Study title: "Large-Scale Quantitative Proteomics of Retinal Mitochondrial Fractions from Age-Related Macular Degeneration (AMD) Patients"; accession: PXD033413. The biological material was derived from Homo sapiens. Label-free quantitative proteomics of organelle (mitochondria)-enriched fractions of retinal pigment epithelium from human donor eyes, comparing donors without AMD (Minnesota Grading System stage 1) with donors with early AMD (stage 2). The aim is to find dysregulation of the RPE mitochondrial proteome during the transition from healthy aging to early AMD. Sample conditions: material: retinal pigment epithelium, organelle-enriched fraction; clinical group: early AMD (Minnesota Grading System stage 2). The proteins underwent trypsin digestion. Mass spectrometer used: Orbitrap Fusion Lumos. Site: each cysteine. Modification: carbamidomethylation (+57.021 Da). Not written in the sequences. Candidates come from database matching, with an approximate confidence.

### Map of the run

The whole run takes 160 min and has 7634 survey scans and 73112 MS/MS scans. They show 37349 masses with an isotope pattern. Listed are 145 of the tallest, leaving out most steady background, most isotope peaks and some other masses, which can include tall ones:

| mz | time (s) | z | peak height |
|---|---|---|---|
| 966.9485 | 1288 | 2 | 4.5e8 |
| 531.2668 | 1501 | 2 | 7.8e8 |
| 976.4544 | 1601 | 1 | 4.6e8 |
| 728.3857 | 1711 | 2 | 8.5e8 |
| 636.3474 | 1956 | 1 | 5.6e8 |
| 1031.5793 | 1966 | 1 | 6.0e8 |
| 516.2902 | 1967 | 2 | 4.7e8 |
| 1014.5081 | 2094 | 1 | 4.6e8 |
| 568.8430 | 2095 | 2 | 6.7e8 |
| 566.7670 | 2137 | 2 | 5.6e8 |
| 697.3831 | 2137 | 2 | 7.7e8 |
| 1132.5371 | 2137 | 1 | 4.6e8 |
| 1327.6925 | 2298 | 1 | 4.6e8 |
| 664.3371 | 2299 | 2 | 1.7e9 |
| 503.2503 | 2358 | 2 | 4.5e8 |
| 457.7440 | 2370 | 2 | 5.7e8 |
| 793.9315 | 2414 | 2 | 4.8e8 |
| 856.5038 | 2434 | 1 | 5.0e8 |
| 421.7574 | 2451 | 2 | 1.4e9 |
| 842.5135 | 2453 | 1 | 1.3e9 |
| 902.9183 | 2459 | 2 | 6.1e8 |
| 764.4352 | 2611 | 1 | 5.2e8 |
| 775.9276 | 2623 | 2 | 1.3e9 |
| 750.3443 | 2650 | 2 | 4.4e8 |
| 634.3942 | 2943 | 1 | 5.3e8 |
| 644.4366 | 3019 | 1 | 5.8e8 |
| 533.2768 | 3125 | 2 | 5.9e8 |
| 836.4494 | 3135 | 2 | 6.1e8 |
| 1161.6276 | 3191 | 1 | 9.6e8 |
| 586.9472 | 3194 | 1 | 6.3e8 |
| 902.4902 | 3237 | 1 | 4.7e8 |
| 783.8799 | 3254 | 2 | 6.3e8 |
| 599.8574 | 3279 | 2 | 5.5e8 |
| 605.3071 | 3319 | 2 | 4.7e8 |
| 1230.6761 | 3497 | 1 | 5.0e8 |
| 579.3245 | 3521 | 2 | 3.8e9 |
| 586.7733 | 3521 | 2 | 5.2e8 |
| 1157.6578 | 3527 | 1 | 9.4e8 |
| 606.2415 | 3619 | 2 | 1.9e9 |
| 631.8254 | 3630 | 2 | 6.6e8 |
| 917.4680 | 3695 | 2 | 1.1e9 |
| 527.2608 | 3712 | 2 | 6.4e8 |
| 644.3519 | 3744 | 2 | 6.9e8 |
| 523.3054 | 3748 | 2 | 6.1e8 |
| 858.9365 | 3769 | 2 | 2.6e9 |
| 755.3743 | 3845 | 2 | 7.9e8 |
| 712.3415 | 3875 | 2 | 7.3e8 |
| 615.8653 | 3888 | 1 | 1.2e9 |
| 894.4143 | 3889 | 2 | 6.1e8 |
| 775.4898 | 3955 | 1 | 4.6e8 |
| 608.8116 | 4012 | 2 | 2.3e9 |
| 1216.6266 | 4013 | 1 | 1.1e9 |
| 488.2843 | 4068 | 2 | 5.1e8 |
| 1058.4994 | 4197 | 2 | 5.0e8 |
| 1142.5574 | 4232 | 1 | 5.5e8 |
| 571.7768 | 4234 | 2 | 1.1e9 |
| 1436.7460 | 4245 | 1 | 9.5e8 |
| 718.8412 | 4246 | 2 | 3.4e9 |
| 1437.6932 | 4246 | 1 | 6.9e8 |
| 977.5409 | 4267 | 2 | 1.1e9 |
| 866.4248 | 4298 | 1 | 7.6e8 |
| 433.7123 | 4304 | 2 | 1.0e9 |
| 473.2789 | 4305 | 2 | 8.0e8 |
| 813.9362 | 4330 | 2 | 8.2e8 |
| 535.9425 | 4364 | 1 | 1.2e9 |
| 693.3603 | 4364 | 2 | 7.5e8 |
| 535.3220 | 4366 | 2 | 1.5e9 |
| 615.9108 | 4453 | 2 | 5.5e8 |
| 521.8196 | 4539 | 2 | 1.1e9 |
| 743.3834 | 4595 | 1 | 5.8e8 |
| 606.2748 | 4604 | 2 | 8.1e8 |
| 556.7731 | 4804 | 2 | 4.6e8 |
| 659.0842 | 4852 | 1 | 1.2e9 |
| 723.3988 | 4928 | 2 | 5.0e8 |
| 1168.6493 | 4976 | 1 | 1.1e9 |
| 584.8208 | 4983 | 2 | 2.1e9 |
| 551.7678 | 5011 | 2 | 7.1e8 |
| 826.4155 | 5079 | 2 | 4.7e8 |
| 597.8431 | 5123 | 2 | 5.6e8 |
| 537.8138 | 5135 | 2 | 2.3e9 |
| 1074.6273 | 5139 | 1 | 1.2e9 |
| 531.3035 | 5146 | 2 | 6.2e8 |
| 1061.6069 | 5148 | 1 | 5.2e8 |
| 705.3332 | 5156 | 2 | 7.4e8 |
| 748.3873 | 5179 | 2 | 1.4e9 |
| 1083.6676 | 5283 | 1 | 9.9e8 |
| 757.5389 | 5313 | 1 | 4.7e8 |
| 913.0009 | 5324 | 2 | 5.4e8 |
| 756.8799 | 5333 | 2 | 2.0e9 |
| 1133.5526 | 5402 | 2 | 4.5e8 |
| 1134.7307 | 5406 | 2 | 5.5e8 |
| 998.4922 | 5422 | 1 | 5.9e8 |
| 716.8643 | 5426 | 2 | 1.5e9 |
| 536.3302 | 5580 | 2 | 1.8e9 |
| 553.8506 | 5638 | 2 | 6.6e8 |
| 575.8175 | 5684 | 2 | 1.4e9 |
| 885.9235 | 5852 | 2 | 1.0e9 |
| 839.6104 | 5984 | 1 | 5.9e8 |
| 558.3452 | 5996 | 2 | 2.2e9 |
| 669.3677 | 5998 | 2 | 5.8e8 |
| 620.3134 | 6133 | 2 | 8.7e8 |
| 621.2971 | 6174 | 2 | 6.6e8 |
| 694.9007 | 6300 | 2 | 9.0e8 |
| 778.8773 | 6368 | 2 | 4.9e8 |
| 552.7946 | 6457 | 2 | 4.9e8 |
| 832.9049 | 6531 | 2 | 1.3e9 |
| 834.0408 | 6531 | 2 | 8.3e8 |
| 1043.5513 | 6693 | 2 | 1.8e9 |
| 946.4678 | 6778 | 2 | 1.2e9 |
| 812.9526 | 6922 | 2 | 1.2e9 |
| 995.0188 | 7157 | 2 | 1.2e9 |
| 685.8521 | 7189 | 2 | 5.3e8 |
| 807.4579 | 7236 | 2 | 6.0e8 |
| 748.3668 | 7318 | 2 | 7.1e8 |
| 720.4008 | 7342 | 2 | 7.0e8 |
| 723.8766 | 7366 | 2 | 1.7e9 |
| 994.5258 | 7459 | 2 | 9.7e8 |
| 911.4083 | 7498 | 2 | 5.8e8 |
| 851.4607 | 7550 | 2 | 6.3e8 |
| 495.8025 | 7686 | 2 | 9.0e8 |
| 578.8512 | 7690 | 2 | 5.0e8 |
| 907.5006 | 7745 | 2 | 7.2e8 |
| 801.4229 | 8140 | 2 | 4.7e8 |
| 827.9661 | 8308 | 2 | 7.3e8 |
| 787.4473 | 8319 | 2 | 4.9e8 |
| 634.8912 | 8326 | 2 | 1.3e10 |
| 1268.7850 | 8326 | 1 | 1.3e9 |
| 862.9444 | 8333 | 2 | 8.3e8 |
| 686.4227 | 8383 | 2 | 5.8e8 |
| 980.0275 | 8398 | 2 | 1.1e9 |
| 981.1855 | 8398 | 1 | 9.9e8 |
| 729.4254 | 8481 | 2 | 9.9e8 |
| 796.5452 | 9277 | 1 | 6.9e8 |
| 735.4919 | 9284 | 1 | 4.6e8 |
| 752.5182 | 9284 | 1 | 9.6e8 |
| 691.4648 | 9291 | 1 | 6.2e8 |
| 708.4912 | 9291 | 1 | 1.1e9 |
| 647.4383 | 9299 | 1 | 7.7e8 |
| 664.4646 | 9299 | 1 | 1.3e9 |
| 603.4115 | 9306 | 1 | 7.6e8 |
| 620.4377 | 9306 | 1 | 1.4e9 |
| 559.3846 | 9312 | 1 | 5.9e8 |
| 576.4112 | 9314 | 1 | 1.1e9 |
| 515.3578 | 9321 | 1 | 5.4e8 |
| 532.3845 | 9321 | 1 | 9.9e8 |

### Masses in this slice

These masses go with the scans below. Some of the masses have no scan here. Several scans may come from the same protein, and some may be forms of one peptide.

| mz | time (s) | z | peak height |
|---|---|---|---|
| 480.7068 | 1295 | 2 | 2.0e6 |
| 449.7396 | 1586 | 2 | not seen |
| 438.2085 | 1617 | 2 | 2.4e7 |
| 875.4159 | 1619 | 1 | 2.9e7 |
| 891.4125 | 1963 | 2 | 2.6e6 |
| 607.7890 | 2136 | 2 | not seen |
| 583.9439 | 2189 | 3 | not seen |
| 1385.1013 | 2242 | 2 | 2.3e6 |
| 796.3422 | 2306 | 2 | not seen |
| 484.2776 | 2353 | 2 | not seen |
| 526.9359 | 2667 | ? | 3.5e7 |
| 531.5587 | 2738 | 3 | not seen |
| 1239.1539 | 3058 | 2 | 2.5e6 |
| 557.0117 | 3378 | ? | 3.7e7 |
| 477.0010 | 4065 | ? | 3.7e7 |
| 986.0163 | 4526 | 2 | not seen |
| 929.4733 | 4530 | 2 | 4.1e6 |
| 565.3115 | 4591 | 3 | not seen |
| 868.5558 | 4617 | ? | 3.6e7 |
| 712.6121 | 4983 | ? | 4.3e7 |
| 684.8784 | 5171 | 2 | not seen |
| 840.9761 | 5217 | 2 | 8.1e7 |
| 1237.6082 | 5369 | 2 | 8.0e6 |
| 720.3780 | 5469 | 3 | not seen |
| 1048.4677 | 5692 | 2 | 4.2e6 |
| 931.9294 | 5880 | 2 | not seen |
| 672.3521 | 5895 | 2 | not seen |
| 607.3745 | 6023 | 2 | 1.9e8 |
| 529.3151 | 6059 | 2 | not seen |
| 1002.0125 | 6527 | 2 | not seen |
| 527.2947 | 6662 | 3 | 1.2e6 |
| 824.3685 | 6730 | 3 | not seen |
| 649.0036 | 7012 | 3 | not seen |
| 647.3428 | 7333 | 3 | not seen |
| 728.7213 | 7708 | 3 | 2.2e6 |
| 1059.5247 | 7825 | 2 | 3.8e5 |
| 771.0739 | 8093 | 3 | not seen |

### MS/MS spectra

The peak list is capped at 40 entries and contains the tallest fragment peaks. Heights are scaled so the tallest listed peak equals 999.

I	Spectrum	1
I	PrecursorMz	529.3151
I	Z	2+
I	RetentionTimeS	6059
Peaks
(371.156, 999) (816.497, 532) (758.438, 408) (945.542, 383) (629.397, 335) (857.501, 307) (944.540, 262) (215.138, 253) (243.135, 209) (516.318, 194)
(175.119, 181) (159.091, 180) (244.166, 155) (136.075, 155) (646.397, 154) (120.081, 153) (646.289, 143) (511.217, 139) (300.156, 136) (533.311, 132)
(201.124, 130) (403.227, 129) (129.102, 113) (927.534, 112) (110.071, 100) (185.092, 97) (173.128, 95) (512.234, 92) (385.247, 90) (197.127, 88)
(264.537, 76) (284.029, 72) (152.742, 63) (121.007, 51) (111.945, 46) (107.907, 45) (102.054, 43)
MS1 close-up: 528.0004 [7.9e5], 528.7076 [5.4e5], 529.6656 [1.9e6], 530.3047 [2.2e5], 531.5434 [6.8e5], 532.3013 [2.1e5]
First choice: LSVEILLDR
Confidence: 99%
Peaks accounted for:
mz,ion
102.054,imm(E)
173.128,a2+
175.119,y1+
201.124,b2+
403.227,y3+
516.318,y4+
629.397,y5+
758.438,y6+
857.501,y7+
944.540,y8+
Further peaks fit a co-eluting peptide: IEGLLAAFPK, charge 2, m/z 529.81; its peaks: b2+ 243.135, y2+ 244.166, b3+ 300.156, y5+ 533.311, y8+ 816.497, y9+ 945.542

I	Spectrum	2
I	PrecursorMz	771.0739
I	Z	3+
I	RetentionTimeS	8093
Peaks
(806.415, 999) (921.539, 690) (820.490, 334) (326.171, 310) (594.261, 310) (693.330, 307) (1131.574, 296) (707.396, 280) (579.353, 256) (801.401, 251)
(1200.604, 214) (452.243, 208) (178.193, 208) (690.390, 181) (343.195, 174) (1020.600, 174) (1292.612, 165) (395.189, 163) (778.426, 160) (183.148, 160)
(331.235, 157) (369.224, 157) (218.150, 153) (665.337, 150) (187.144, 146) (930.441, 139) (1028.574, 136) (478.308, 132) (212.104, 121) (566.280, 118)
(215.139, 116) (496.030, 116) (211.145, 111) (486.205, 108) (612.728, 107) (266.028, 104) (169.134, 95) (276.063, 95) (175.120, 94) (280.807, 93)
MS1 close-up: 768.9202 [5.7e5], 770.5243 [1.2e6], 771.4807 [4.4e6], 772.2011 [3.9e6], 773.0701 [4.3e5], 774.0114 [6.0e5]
First choice: VGADNHVLPLDCVTLQTFLAK
Confidence: 99%
Peaks accounted for:
mz,ion
183.148,int LP-CO
187.144,int TL-CO
211.145,int LP
215.139,int TL
218.150,y2+
276.063,int DC
326.171,int PLD
331.235,y3+
343.195,int TLQ
452.243,b9++
478.308,y4+
486.205,int PLDC
579.353,y5+
594.261,b6+
665.337,a7+
690.390,y6-NH3+
693.330,b7+
707.396,y6+
806.415,b8+
820.490,y7+
921.539,y8+
1020.600,y9+
1131.574,b11+

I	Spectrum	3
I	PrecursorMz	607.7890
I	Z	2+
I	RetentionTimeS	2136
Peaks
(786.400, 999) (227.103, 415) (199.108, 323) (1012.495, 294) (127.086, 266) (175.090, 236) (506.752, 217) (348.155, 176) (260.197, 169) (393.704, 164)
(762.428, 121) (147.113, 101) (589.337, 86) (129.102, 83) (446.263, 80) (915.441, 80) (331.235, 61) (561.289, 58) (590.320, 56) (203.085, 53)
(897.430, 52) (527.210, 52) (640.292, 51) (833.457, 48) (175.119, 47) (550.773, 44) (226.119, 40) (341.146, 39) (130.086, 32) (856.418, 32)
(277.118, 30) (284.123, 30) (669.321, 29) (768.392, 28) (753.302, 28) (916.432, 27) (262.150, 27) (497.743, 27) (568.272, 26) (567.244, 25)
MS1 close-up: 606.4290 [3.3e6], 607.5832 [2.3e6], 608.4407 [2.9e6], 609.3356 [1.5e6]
First choice: AMPEPQDGELK
Confidence: 99%
Peaks accounted for:
mz,ion
129.102,y1-H2O+
130.086,y1-NH3+
147.113,y1+
175.090,a2+
199.108,int PE-CO
203.085,b2+
226.119,int PQ
227.103,int PE
260.197,y2+
341.146,int PQD
393.704,y7++
446.263,y4+
497.743,y9-H2O++
506.752,y9++
527.210,int PQDGE
561.289,y5+
567.244,int PEPQD
640.292,int PQDGEL
768.392,y7-H2O+
786.400,y7+
897.430,y8-H2O+
915.441,y8+
1012.495,y9+

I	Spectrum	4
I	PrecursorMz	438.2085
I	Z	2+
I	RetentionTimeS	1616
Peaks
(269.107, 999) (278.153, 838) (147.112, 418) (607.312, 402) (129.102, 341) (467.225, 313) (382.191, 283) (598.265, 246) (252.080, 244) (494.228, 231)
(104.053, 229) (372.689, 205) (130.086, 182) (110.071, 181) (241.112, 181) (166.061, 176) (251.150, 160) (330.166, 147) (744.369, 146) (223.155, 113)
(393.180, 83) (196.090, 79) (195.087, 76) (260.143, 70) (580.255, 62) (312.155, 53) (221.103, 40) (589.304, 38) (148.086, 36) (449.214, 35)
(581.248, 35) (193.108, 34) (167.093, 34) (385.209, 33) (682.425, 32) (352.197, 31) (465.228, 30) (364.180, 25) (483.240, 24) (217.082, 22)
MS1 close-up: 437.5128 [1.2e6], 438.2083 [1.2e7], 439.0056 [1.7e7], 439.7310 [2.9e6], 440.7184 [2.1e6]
First choice: MHITDMK
Confidence: 99%
Peaks accounted for:
mz,ion
104.053,imm(M)
110.071,imm(H)
129.102,y1-H2O+
130.086,y1-NH3+
147.112,y1+
217.082,int TD
223.155,int HI-CO
241.112,a2+
251.150,int HI
260.143,y2-H2O+
269.107,b2+
278.153,y2+
312.155,int ITD-H2O
330.166,int ITD
352.197,int HIT
364.180,b3-H2O+
372.689,y6++
382.191,b3+
393.180,y3+
465.228,b4-H2O+
467.225,int HITD
483.240,b4+
494.228,y4+
580.255,b5-H2O+
589.304,y5-H2O+
598.265,b5+
607.312,y5+
744.369,y6+

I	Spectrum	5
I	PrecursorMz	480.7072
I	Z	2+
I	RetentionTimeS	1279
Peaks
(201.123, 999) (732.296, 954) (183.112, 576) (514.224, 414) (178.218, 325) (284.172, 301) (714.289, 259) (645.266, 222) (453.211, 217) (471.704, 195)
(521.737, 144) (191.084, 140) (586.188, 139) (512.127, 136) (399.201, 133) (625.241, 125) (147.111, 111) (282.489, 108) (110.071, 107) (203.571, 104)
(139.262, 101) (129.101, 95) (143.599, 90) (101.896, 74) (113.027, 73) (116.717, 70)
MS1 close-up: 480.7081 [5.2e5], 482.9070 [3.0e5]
First choice: EVSMDDHK
Confidence: 99%
Peaks accounted for:
mz,ion
110.071,imm(H)
129.101,y1-H2O+
147.111,y1+
201.123,a2+
284.172,y2+
399.201,y3+
471.704,precursor-H2O++
514.224,y4+
645.266,y5+
714.289,y6-H2O+
732.296,y6+

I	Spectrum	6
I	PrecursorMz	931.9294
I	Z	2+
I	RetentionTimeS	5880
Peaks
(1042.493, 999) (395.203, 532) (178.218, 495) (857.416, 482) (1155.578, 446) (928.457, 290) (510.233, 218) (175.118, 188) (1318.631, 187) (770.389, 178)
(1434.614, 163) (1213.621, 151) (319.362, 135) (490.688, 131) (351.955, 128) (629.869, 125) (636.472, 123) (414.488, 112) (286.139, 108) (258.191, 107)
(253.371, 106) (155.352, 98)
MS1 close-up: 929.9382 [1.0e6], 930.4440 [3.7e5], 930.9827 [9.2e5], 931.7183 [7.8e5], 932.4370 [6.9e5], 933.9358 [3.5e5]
First choice: GVEGSDYINASFIDGYR
Confidence: 50%
Not ruled out: GVEGSDYINASFLDGYR (50%)
The I/L forms fit the peaks equally well.
Peaks accounted for, taking the likeliest candidate:
mz,ion
175.118,y1+
286.139,b3+
395.203,y3+
510.233,y4+
770.389,y6+
857.416,y7+
928.457,y8+
1042.493,y9+
1155.578,y10+
1318.631,y11+

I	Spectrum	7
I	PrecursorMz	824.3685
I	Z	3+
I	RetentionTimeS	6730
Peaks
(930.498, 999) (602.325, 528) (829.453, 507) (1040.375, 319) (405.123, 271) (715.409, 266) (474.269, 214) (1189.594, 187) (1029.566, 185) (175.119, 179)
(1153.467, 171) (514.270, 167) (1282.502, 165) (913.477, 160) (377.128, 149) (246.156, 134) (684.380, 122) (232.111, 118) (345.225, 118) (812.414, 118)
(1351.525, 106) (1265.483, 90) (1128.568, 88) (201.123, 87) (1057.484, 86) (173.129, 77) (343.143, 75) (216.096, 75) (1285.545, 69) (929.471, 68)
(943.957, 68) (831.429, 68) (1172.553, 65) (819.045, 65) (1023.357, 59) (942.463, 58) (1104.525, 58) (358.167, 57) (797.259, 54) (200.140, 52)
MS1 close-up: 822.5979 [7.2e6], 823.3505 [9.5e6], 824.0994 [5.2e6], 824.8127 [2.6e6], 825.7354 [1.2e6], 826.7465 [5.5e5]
First choice: CNFYDN(-17.03)KDLECVTNLQEVAR
Confidence: 40%
Not ruled out: CN(-17.03)FYDNKDLECVTNLQEVAR (30%)
The site of the modification is ambiguous.
Peaks accounted for, taking the likeliest candidate:
mz,ion
173.129,int VT-CO
175.119,y1+
201.123,int VT
216.096,int TN
246.156,y2+
345.225,y3+
405.123,b3-NH3+
474.269,y4+
602.325,y5+
715.409,y6+
797.259,b6+
829.453,y7+
913.477,y8-NH3+
930.498,y8+
943.957,y16++
1023.357,b8-NH3+
1029.566,y9+
1040.375,b8+
1153.467,b9+
1189.594,y10+
1265.483,b10-NH3+
1282.502,b10+

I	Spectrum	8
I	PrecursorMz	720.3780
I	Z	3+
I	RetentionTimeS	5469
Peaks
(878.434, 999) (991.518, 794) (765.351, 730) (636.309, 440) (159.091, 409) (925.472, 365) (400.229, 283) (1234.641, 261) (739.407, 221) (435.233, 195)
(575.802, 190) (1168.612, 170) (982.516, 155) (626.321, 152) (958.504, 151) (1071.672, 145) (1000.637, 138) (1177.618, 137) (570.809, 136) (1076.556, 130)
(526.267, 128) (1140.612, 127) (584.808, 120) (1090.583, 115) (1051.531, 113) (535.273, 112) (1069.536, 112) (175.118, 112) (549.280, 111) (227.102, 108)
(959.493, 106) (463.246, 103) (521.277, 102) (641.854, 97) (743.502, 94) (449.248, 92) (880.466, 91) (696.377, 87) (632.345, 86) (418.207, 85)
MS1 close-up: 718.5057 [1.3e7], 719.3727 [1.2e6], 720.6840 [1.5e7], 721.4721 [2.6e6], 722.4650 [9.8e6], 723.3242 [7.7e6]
First choice: RKDPELWGSVLLESNPYR
Confidence: 99%
Peaks accounted for:
mz,ion
159.091,imm(W)
175.118,y1+
227.102,int PE
400.229,b3+
418.207,y3-NH3+
435.233,y3+
463.246,b7++
526.267,b9-H2O++
535.273,b9++
549.280,y4+
575.802,b10-H2O++
584.808,b10++
626.321,b5+
632.345,b11-H2O++
636.309,y5+
739.407,b6+
765.351,y6+
878.434,y7+
982.516,b8+
991.518,y8+
1051.531,b9-H2O+
1069.536,b9+
1090.583,y9+
1140.612,a10+
1168.612,b10+
1177.618,y10+
1234.641,y11+

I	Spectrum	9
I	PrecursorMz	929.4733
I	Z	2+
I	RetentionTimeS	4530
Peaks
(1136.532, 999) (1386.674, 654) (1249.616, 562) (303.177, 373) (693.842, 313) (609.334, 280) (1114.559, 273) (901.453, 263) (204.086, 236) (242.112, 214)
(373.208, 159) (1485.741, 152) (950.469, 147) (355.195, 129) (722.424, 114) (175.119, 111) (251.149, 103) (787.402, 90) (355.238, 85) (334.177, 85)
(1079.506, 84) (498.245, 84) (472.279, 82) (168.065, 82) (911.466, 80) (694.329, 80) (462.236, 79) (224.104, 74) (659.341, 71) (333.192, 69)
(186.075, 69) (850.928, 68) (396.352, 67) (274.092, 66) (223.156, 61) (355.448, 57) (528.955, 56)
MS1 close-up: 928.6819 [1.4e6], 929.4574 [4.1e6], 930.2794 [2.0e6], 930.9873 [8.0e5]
First choice: ASTLVHLGEYQAAVDGAR
Confidence: 99%
Peaks accounted for:
mz,ion
175.119,y1+
223.156,int HL-CO
242.112,b3-H2O+
251.149,int HL
303.177,y3+
355.195,b4-H2O+
373.208,b4+
472.279,b5+
609.334,b6+
659.341,y7+
693.842,y13++
722.424,b7+
787.402,y8+
950.469,y9+
1079.506,y10+
1136.532,y11+
1249.616,y12+
1386.674,y13+
1485.741,y14+

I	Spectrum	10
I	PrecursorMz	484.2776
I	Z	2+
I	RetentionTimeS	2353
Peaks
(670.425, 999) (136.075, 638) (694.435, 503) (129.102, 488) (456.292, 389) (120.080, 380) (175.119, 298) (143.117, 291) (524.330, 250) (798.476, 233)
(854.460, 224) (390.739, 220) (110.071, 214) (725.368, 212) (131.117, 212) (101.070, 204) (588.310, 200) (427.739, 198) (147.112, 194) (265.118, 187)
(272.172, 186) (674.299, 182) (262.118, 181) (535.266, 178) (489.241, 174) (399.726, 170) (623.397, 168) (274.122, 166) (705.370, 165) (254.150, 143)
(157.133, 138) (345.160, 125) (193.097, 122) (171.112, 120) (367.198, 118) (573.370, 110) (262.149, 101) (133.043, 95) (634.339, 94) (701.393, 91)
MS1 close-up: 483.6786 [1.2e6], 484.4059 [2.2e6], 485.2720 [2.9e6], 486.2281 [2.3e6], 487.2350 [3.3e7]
First choice: LCAVHVIR
Confidence: 99%
Peaks accounted for:
mz,ion
110.071,imm(H)
133.043,imm(C(cam))
175.119,y1+
274.122,b2+
345.160,b3+
427.739,y7++
524.330,y4+
623.397,y5+
694.435,y6+
854.460,y7+

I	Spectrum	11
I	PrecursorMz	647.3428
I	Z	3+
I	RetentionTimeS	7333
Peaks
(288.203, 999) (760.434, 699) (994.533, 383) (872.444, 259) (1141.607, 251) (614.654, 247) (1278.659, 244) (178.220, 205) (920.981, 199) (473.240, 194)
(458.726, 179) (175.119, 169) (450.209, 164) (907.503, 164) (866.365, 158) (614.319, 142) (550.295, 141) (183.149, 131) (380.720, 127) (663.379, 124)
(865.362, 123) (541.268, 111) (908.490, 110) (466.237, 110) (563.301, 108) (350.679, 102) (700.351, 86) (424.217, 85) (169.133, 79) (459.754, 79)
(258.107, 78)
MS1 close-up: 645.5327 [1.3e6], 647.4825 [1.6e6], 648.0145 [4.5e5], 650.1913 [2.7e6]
First choice: VPGASHIHFSFPLFDIR
Confidence: 99%
Peaks accounted for:
mz,ion
169.133,a2+
175.119,y1+
288.203,y2+
380.720,y6++
450.209,int PGASH
473.240,int PLFD
550.295,y4+
614.319,y16+++
614.654,y16+++ isotope
663.379,y5+
760.434,y6+
872.444,y15++
907.503,y7+
920.981,y16++
994.533,y8+
1141.607,y9+
1278.659,y10+

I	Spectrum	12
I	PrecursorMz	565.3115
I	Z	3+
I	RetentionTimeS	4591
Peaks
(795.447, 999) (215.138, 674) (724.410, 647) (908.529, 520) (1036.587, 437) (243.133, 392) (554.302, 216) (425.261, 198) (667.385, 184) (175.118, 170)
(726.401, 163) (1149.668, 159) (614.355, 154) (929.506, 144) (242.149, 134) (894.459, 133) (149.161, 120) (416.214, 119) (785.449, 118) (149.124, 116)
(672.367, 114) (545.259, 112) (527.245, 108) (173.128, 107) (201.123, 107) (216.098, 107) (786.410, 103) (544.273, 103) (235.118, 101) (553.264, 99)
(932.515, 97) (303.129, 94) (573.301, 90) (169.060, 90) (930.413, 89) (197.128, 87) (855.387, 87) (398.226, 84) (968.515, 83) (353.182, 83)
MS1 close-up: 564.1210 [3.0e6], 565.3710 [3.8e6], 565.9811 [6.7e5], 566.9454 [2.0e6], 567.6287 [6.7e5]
First choice: LESSQLQIAGLEHLR
Confidence: 99%
Peaks accounted for:
mz,ion
175.118,y1+
215.138,a2+
216.098,int SQ
242.149,int QL
243.133,b2+
303.129,int SSQ
398.226,y7++
416.214,int SSQL
425.261,y3+
527.245,b5-H2O+
545.259,b5+
554.302,y4+
667.385,y5+
724.410,y6+
726.401,y13++
795.447,y7+
908.529,y8+
1036.587,y9+
1149.668,y10+
Further peaks fit a co-eluting peptide: VPFLVAETPR, charge 2, m/z 564.82; its peaks: b2+ 197.128, y5+ 573.301, y6+ 672.367, y7+ 785.449, y8+ 932.515

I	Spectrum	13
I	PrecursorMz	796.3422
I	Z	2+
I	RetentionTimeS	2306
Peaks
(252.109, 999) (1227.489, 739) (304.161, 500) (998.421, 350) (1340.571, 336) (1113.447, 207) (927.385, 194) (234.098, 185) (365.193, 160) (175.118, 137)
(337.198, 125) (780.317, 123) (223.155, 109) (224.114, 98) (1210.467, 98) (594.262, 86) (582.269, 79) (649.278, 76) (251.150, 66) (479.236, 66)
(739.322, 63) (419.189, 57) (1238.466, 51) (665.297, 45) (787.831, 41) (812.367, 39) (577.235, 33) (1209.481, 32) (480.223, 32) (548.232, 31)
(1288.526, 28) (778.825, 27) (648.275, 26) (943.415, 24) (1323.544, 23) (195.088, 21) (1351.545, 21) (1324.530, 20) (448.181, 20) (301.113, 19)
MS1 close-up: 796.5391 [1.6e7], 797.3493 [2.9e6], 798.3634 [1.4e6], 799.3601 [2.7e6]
First choice: GGHINDAFMTEDER
Confidence: 99%
Peaks accounted for:
mz,ion
175.118,y1+
195.088,int GH
223.155,int HI-CO
224.114,a3+
234.098,b3-H2O+
251.150,int HI
252.109,b3+
301.113,int NDA
304.161,y2+
337.198,a4+
365.193,b4+
419.189,y3+
448.181,int NDAF
479.236,b5+
548.232,y4+
577.235,b6-NH3+
594.262,b6+
648.275,b7-NH3+
649.278,y5+
665.297,b7+
739.322,y12++
780.317,y6+
787.831,precursor-NH3++
812.367,b8+
927.385,y7+
943.415,b9+
998.421,y8+
1113.447,y9+
1209.481,y10-H2O+
1210.467,y10-NH3+
1227.489,y10+
1288.526,b12+
1323.544,y11-NH3+
1340.571,y11+

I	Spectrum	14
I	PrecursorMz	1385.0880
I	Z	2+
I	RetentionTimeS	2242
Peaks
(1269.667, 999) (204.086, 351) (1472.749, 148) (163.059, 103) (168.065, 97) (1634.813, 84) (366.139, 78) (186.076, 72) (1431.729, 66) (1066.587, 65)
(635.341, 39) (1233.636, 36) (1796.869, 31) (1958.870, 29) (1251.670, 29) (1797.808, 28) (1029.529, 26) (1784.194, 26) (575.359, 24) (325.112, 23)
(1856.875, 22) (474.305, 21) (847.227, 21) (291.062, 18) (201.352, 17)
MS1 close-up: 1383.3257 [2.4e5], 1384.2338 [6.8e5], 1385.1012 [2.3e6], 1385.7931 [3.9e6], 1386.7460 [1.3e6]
First choice: YIN(+1702.58)TTLVSR
Confidence: 90%
Peaks accounted for:
mz,ion
168.065,HexNAc-2H2O oxonium
186.076,HexNAc-H2O oxonium
204.086,HexNAc oxonium
366.139,HexHexNAc oxonium
474.305,y4+
575.359,y5+
635.341,Y1++
1066.587,Y0+
1269.667,Y1+
1472.749,Y2+
1634.813,Y3+
1796.869,Y4+
1958.870,Y5+

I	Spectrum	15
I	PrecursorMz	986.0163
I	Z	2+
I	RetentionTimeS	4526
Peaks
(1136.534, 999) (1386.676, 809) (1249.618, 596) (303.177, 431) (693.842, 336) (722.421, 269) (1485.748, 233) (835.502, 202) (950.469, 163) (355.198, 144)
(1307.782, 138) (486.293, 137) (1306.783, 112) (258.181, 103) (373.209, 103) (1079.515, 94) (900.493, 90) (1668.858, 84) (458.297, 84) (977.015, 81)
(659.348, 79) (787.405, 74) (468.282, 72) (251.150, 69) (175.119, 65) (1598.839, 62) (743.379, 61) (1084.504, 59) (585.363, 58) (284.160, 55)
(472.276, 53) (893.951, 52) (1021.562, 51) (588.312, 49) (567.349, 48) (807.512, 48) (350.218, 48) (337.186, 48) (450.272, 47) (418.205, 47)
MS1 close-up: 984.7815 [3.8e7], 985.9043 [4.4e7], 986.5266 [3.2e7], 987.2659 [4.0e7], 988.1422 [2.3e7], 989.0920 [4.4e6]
Relative to scan 9, this peptide measures about 113.09 Da heavier. The peaks in common include scan 9's y8+, y9+, y10+, y11+, y12+, y13+, y13++ and y14+. Moved by the same mass: that scan's b4+ to 486.293 (b5+ here), b5+ to 585.363 (b6+ here), b6+ to 722.421 (b7+ here), b7+ to 835.502 (b8+ here).
First choice: LASTLVHLGEYQAAVDGAR
Confidence: 99%
Peaks accounted for:
mz,ion
175.119,y1+
251.150,int HL
303.177,y3+
350.218,int LVH
355.198,b4-H2O+
373.209,b4+
418.205,y4+
458.297,a5+
468.282,b5-H2O+
486.293,b5+
567.349,b6-H2O+
585.363,b6+
588.312,y6+
659.348,y7+
693.842,y13++
722.421,b7+
743.379,y14++
787.405,y8+
807.512,a8+
835.502,b8+
893.951,y17++
950.469,y9+
977.015,precursor-H2O++
1021.562,b10+
1079.515,y10+
1136.534,y11+
1249.618,y12+
1386.676,y13+
1485.748,y14+
1598.839,y15+
1668.858,b16+

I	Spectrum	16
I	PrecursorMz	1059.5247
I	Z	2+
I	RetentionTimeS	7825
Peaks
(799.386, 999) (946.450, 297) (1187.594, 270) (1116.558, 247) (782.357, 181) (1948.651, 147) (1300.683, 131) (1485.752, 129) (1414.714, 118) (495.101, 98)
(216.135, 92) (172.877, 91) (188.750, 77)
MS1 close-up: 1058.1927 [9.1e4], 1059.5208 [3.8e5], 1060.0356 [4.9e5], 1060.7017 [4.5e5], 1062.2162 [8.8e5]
First choice: TLMSAEANLAGLFPPNGMQR
Confidence: 90%
Peaks accounted for:
mz,ion
782.357,y7-NH3+
799.386,y7+
946.450,y8+
1116.558,y10+
1187.594,y11+
1300.683,y12+
1414.714,y13+
1485.752,y14+

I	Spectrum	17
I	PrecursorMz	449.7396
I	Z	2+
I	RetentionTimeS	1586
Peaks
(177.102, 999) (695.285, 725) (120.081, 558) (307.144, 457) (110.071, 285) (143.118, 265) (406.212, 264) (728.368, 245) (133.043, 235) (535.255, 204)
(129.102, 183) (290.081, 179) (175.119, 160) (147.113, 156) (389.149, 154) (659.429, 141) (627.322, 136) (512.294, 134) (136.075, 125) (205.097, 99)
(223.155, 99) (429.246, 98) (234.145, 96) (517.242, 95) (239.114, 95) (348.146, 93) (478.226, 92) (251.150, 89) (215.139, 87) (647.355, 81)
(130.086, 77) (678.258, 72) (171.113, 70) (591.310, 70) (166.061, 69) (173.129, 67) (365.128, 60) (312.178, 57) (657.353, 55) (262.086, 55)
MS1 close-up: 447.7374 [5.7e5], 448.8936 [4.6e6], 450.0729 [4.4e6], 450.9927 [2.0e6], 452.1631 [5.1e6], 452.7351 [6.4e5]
First choice: GLTDSIHR
Confidence: 99%
Peaks accounted for:
mz,ion
110.071,imm(H)
143.118,a2+
171.113,b2+
175.119,y1+
312.178,y2+
512.294,y4+
627.322,y5+
728.368,y6+

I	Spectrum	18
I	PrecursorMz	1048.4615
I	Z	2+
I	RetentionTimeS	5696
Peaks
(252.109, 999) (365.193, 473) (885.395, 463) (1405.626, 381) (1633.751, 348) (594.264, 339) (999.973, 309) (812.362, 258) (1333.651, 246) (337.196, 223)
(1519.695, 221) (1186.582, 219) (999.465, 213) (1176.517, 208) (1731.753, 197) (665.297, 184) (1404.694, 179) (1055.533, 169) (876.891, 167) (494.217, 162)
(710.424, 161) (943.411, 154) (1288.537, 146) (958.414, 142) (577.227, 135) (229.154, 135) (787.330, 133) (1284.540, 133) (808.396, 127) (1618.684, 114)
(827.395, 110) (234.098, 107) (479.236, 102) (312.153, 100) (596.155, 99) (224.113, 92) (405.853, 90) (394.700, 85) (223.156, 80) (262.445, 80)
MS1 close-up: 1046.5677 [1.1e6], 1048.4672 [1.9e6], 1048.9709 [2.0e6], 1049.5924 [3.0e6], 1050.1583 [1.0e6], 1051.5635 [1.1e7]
Compared with scan 13, this peptide measures about 504.24 Da heavier. The peaks in common include that scan's b3+, b4+, b5+, b6+, b7+, b8+, b9+ and b12+. Shifted by that mass: scan 13's y2+ to 808.396 (y6+ here), y6+ to 1284.540 (y10+ here), y10+ to 1731.753 (y14+ here).
First choice: GGHINDAFMTEDERLT(+79.97)PL
Confidence: 95%
Peaks accounted for:
mz,ion
224.113,a3+
229.154,y2+
234.098,b3-H2O+
252.109,b3+
337.196,a4+
365.193,b4+
479.236,b5+
577.227,b6-NH3+
594.264,b6+
665.297,b7+
710.424,y6-H3PO4+
787.330,b14++
808.396,y6+
812.362,b8+
885.395,b16-H3PO4++
943.411,b9+
999.465,precursor-H3PO4++
999.973,precursor-H3PO4++ isotope
1055.533,y9-H3PO4+
1186.582,y10-H3PO4+
1284.540,y10+
1288.537,b12+
1333.651,y11-H3PO4+
1404.694,y12-H3PO4+
1519.695,y13-H3PO4+
1633.751,y14-H3PO4+
1731.753,y14+

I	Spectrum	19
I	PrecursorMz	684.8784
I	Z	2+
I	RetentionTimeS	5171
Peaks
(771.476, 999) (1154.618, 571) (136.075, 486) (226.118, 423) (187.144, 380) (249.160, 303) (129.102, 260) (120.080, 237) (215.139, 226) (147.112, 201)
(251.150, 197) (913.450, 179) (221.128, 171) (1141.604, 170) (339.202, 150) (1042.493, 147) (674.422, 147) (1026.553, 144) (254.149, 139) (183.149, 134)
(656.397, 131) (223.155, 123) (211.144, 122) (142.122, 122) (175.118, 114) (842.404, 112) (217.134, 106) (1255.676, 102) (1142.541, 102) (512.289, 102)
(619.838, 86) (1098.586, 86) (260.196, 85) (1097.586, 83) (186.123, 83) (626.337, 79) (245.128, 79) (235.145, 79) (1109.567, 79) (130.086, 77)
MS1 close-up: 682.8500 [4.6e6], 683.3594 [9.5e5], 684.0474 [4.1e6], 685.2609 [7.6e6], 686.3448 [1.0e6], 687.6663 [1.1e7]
First choice: LTGAD(-18.01)GTPPGFLLK
Confidence: 65%
Not ruled out: LTGADGT(-18.01)PPGFLLK (25%)
The site of the modification is ambiguous.
Peaks accounted for, taking the likeliest candidate:
mz,ion
120.080,imm(F)
129.102,y1-H2O+
130.086,y1-NH3+
147.112,y1+
187.144,a2+
215.139,b2+
254.149,b3-H2O+
260.196,y2+
512.289,int PPGFL
674.422,y6+
771.476,y7+
1026.553,y10+
1097.586,y11+
1098.586,y11+ isotope
1109.567,b12+
1154.618,y12+
1255.676,y13+

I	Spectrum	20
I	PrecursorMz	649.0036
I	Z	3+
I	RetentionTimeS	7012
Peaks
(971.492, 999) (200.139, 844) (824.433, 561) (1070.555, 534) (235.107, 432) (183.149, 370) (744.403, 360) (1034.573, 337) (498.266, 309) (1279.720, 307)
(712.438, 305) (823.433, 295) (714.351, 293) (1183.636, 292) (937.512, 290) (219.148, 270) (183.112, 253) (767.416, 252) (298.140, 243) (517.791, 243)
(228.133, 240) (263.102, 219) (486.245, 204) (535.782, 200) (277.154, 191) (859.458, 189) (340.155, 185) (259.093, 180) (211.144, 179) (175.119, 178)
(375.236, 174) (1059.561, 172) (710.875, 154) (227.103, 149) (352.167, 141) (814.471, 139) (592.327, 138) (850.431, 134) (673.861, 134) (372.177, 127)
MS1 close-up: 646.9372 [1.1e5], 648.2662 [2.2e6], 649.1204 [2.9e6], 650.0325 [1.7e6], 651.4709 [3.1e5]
First choice: NLEELYLVGSLSHDISR
Confidence: 99%
Peaks accounted for:
mz,ion
175.119,y1+
200.139,a2+
228.133,b2+
259.093,int EE
277.154,int LY
340.155,b3-NH3+
372.177,int LEE
375.236,y3+
486.245,y9++
535.782,y10++
592.327,y11++
673.861,y12++
714.351,y6+
850.431,y15-H2O++
859.458,y15++
971.492,y9+
1070.555,y10+
1183.636,y11+

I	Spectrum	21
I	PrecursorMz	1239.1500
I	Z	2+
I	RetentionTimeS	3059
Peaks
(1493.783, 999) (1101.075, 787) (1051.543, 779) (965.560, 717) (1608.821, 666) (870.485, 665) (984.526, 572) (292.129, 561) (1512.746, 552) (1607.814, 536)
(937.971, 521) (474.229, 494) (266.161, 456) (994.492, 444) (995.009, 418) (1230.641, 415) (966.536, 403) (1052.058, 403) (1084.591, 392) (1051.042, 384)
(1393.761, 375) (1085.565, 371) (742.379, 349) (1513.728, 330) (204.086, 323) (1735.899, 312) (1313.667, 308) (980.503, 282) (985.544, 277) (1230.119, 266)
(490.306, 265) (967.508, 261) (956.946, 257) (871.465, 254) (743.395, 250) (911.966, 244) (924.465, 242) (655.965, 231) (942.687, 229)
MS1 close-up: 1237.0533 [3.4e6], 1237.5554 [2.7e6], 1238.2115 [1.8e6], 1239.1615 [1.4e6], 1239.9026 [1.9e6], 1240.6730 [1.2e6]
First choice: YQLSIHKNPNTSEPQHLLVMK
Confidence: 90%
Peaks accounted for:
mz,ion
266.161,int HK
292.129,b2+
474.229,b4-H2O+
490.306,y4+
742.379,b6+
870.485,b7+
937.971,b16++
965.560,y8+
967.508,b8-NH3+
984.526,b8+
994.492,b17++
1051.042,b18++
1051.543,b18++ isotope
1084.591,y19-H2O++
1230.641,precursor-NH3++
1493.783,y13+
1512.746,b13+
1607.814,y14+
1608.821,y14+ isotope
1735.899,y15+

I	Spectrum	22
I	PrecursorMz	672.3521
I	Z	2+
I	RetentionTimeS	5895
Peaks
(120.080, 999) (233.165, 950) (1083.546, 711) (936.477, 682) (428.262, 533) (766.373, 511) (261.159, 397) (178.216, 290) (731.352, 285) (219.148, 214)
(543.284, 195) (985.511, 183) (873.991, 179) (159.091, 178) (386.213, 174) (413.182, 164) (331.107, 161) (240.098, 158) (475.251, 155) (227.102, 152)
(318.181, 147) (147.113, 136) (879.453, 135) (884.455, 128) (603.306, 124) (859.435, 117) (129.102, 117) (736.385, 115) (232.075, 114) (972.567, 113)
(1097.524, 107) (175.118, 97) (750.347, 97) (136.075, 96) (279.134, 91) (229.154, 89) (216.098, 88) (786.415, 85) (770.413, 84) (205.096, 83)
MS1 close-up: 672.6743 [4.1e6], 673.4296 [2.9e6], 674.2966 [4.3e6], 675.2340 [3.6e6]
First choice: FLFGIYQQAEK
Confidence: 99%
Peaks accounted for:
mz,ion
120.080,imm(F)
129.102,y1-H2O+
136.075,imm(Y)
147.113,y1+
205.096,int FG
233.165,a2+
261.159,b2+
318.181,int LFG
475.251,y4+
603.306,y5+
766.373,y6+
879.453,y7+
936.477,y8+
1083.546,y9+
Further peaks fit a co-eluting peptide: ACADATLSQITNNIDPVGR, charge 3, m/z 672.66; its peaks: y1+ 175.118, b2+ 232.075, y4+ 428.262, y7+ 770.413, y8+ 884.455, y9+ 985.511

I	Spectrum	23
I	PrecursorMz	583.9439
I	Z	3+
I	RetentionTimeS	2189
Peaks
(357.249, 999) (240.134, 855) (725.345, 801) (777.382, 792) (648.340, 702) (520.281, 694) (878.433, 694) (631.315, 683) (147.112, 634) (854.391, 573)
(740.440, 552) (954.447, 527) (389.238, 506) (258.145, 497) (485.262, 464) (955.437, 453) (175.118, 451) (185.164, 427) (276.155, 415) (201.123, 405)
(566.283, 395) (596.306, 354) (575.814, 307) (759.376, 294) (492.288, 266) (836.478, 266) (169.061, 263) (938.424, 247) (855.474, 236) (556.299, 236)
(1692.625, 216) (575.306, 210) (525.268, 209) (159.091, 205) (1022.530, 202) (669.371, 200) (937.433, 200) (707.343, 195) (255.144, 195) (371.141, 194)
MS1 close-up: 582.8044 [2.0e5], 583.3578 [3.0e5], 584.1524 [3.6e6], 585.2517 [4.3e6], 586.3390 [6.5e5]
First choice: EGVEKAEETEQMIEK
Confidence: 99%
Peaks accounted for:
mz,ion
147.112,y1+
169.061,b2-H2O+
258.145,a3+
276.155,y2+
389.238,y3+
520.281,y4+
525.268,b5-H2O+
596.306,b6-H2O+
631.315,y5-NH3+
648.340,y5+
725.345,b7-H2O+
759.376,y6-H2O+
777.382,y6+
854.391,b8-H2O+
878.433,y7+
955.437,b9-H2O+

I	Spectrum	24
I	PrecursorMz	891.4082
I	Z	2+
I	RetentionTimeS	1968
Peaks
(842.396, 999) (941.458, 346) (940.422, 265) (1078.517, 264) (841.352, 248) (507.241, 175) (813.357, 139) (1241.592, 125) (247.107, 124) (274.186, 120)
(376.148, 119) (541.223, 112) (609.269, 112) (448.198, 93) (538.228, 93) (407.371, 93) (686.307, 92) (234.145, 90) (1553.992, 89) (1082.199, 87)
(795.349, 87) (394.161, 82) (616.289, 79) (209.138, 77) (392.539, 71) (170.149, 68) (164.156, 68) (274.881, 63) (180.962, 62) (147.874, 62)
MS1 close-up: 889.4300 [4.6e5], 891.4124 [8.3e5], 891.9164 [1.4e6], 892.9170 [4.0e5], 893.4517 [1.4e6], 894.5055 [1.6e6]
First choice: YTEFYHVPTHSDASK
Confidence: 99%
Peaks accounted for:
mz,ion
234.145,y2+
247.107,b2-H2O+
376.148,b3-H2O+
394.161,b3+
448.198,int FYH
507.241,y5+
538.228,int PTHSD
541.223,b4+
813.357,a6+
841.352,b6+
842.396,y8+
940.422,b7+
941.458,y9+
1078.517,y10+
1241.592,y11+

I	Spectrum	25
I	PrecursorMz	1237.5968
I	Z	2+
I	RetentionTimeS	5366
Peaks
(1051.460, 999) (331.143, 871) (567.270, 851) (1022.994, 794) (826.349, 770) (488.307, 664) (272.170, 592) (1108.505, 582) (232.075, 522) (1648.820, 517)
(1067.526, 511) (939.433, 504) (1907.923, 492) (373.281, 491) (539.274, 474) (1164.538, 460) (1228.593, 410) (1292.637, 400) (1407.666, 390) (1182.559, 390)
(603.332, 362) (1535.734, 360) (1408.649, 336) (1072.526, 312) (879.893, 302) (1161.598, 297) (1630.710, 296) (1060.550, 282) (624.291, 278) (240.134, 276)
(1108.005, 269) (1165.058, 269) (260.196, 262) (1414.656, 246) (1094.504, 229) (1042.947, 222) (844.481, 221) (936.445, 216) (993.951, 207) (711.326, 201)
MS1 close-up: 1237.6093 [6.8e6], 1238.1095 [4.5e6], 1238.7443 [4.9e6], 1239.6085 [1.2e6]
First choice: ACVVHGSDLKDMTSEQLDDILK
Confidence: 99%
Peaks accounted for:
mz,ion
232.075,b2+
260.196,y2+
331.143,b3+
373.281,y3+
488.307,y4+
539.274,a5+
567.270,b5+
603.332,y5+
624.291,b6+
711.326,b7+
826.349,b8+
844.481,y7+
879.893,b16++
939.433,b9+
993.951,b18++
1022.994,y18++
1042.947,b19-NH3++
1051.460,b19++
1060.550,y9+
1067.526,b10+
1072.526,y19++
1108.005,b20++
1108.505,b20++ isotope
1161.598,y10+
1164.538,b21++
1182.559,b11+
1228.593,precursor-H2O++
1292.637,y11+
1407.666,y12+
1414.656,b13+
1630.710,b15+
1907.923,y17+

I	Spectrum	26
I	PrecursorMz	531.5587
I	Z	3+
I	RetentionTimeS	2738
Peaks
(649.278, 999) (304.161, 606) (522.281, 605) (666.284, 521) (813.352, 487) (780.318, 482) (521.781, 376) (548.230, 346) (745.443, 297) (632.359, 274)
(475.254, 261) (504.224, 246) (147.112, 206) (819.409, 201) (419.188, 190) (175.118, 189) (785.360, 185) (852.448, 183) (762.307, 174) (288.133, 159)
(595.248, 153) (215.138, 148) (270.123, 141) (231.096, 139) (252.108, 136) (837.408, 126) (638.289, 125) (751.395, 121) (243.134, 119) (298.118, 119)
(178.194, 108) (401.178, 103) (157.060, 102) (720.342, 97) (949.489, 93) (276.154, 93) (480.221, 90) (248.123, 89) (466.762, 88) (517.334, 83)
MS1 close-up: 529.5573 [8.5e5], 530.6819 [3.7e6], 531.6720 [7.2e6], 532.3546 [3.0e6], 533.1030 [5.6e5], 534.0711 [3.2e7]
Compared with scan 13, the neutral mass is about 0.98 Da heavier. Shared peaks include scan 13's b3+, y1+, y2+, y3+, y4+, y5+ and y6+. Moved by the same mass: scan 13's b5+ to 480.221, b6+ to 595.248, b7+ to 666.284, b8+ to 813.352.
First choice: GGHIN(+0.98)DAFMTEDER
Confidence: 98%
Peaks accounted for:
mz,ion
175.118,y1+
231.096,int TE
252.108,b3+
304.161,y2+
401.178,y3-H2O+
419.188,y3+
480.221,b5+
548.230,y4+
595.248,b6+
638.289,a7+
649.278,y5+
666.284,b7+
762.307,y6-H2O+
780.318,y6+
785.360,a8+
813.352,b8+

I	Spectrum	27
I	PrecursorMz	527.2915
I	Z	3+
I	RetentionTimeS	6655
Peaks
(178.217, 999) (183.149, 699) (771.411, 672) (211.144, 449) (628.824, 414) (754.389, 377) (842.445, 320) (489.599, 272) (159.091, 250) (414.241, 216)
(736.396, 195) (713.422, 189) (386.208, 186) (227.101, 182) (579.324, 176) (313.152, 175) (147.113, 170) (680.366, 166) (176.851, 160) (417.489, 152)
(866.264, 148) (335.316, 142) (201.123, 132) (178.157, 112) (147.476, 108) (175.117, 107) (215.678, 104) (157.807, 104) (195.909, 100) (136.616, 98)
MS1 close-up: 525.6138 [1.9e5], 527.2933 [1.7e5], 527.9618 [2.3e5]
First choice: LPILDWAPHYNLK
Confidence: 90%
Peaks accounted for:
mz,ion
147.113,y1+
159.091,imm(W)
183.149,a2+
211.144,b2+
386.208,y6++
489.599,y12+++
628.824,y10++
754.389,y6-NH3+
771.411,y6+
842.445,y7+

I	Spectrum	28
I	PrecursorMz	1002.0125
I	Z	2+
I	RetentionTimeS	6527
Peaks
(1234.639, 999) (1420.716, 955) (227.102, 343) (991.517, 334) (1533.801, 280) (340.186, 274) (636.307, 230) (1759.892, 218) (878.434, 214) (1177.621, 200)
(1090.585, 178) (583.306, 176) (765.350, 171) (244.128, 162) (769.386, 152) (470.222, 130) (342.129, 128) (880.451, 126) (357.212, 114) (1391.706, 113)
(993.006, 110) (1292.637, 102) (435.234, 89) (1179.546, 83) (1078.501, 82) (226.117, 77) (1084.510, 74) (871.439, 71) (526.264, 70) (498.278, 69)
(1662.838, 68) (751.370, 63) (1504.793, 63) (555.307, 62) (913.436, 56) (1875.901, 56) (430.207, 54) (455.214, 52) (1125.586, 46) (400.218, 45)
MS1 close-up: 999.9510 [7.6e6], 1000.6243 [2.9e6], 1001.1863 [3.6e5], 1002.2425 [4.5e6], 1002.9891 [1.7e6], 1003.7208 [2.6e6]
Against scan 8, this peptide measures about 156.10 Da lighter. Shared peaks include that scan's y3+, y5+, y6+, y7+, y8+, y9+, y10+ and y11+. Shifted by that mass: that scan's b3+ to 244.128 (b2+ here), b5+ to 470.222 (b4+ here), b6+ to 583.306 (b5+ here), b9+ to 913.436 (b8+ here).
First choice: KDPELWGSVLLESNPYR
Confidence: 99%
Peaks accounted for:
mz,ion
226.117,b2-H2O+
227.102,b2-NH3+
244.128,b2+
340.186,int PEL
342.129,int DPE
357.212,int GSVL
430.207,int WGSV
435.234,y3+
455.214,int DPEL
470.222,b4+
526.264,int PELW
583.306,b5+
636.307,y5+
751.370,b6-H2O+
765.350,y6+
769.386,b6+
871.439,y15-H2O++
878.434,y7+
880.451,y15++
913.436,b8+
991.517,y8+
993.006,precursor-H2O++
1090.585,y9+
1125.586,b10+
1177.621,y10+
1234.639,y11+
1420.716,y12+
1533.801,y13+
1662.838,y14+
1759.892,y15+

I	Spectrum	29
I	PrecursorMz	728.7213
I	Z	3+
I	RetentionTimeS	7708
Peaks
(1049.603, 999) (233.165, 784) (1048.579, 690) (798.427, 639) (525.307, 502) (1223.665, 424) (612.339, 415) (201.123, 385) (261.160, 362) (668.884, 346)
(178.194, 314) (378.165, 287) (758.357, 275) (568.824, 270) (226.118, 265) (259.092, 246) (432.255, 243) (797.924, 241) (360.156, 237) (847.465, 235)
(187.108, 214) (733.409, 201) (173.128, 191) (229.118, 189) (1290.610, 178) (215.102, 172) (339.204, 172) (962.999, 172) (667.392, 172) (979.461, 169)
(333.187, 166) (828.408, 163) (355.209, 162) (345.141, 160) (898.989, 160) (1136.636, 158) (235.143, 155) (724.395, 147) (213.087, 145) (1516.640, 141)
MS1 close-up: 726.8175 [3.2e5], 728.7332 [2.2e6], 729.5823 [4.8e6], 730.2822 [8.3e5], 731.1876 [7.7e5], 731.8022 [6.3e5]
First choice: no reliable match

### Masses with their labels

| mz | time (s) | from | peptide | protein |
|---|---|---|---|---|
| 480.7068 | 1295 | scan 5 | EVSMDDHK | ATP1A1 |
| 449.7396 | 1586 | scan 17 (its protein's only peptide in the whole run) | GLTDSIHR | CD53 (rests on one peptide) |
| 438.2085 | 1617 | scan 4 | MHITDMK | NDUFA9 |
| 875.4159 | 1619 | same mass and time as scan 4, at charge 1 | MHITDMK | NDUFA9 |
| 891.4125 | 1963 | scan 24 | YTEFYHVPTHSDASK | PDLIM5 |
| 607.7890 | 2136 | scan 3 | AMPEPQDGELK | VAT1L |
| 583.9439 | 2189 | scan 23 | EGVEKAEETEQMIEK | VAT1L |
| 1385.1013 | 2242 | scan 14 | YIN(+1702.58)TTLVSR | FICD |
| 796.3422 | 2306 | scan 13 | GGHINDAFMTEDER | CLTRN |
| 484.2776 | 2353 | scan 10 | LCAVHVIR | AP1G1 |
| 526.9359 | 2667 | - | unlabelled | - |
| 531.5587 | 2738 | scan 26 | GGHIN(+0.98)DAFMTEDER | CLTRN |
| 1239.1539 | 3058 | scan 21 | YQLSIHKNPNTSEPQHLLVMK | ATP1A1 |
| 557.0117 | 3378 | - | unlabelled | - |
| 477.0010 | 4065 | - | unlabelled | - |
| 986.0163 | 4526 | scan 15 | LASTLVHLGEYQAAVDGAR | CLTC |
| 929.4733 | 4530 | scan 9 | ASTLVHLGEYQAAVDGAR | CLTC |
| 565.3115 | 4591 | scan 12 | LESSQLQIAGLEHLR | GOLGB1 |
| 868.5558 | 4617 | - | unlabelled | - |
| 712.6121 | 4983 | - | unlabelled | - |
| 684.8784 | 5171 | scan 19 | LTGAD(-18.01)GTPPGFLLK (site uncertain) | SLC25A11 |
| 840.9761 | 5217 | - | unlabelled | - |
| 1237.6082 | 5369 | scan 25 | ACVVHGSDLKDMTSEQLDDILK | ATP1A1 |
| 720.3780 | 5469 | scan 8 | RKDPELWGSVLLESNPYR | CLTC |
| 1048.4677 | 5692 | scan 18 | GGHINDAFMTEDERLT(+79.97)PL | CLTRN |
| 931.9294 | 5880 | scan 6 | GVEGSDYINASFIDGYR (I or L uncertain) | PTPRS (or a close relative) |
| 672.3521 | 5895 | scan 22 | FLFGIYQQAEK | ACP2 |
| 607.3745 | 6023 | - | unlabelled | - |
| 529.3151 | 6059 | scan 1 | LSVEILLDR | PIK3R4 |
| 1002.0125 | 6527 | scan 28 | KDPELWGSVLLESNPYR | CLTC |
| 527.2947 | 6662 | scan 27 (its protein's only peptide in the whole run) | LPILDWAPHYNLK | SLC26A7 (rests on one peptide) |
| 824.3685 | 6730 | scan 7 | CNFYDN(-17.03)KDLECVTNLQEVAR (only a guess) | CTSA, if the peptide is right |
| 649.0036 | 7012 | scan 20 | NLEELYLVGSLSHDISR | LRRC8C |
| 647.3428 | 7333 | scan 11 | VPGASHIHFSFPLFDIR | KREMEN1 |
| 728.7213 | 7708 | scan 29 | unlabelled | - |
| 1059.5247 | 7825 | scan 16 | TLMSAEANLAGLFPPNGMQR | ACP2 |
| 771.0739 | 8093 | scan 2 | VGADNHVLPLDCVTLQTFLAK | AGL |

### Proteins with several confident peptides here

- Scans 3 and 23: 2 peptides of Synaptic vesicle membrane protein VAT-1 homolog-like (VAT1L, Q9HCJ6). These scans cover residues 4-18 and 62-72 of its 419 residues.
- Scans 5, 21 and 25: 3 peptides of Sodium/potassium-transporting ATPase subunit alpha-1 (ATP1A1, P05023). These scans cover residues 38-45, 488-508 and 662-683 of its 1023 residues.
- Scans 8, 9, 15 and 28: 4 peptides of Clathrin heavy chain 1 (CLTC, Q00610). These scans cover residues 950-967 and 1227-1245 of its 1675 residues.
- Scans 13, 18 and 26: 2 peptides of Collectrin (CLTRN, Q9HBJ8). These scans cover residues 205-222 of its 222 residues.
- Scans 16 and 22: 2 peptides of Lysosomal acid phosphatase (ACP2, P11117). These scans cover residues 110-129 and 242-252 of its 423 residues.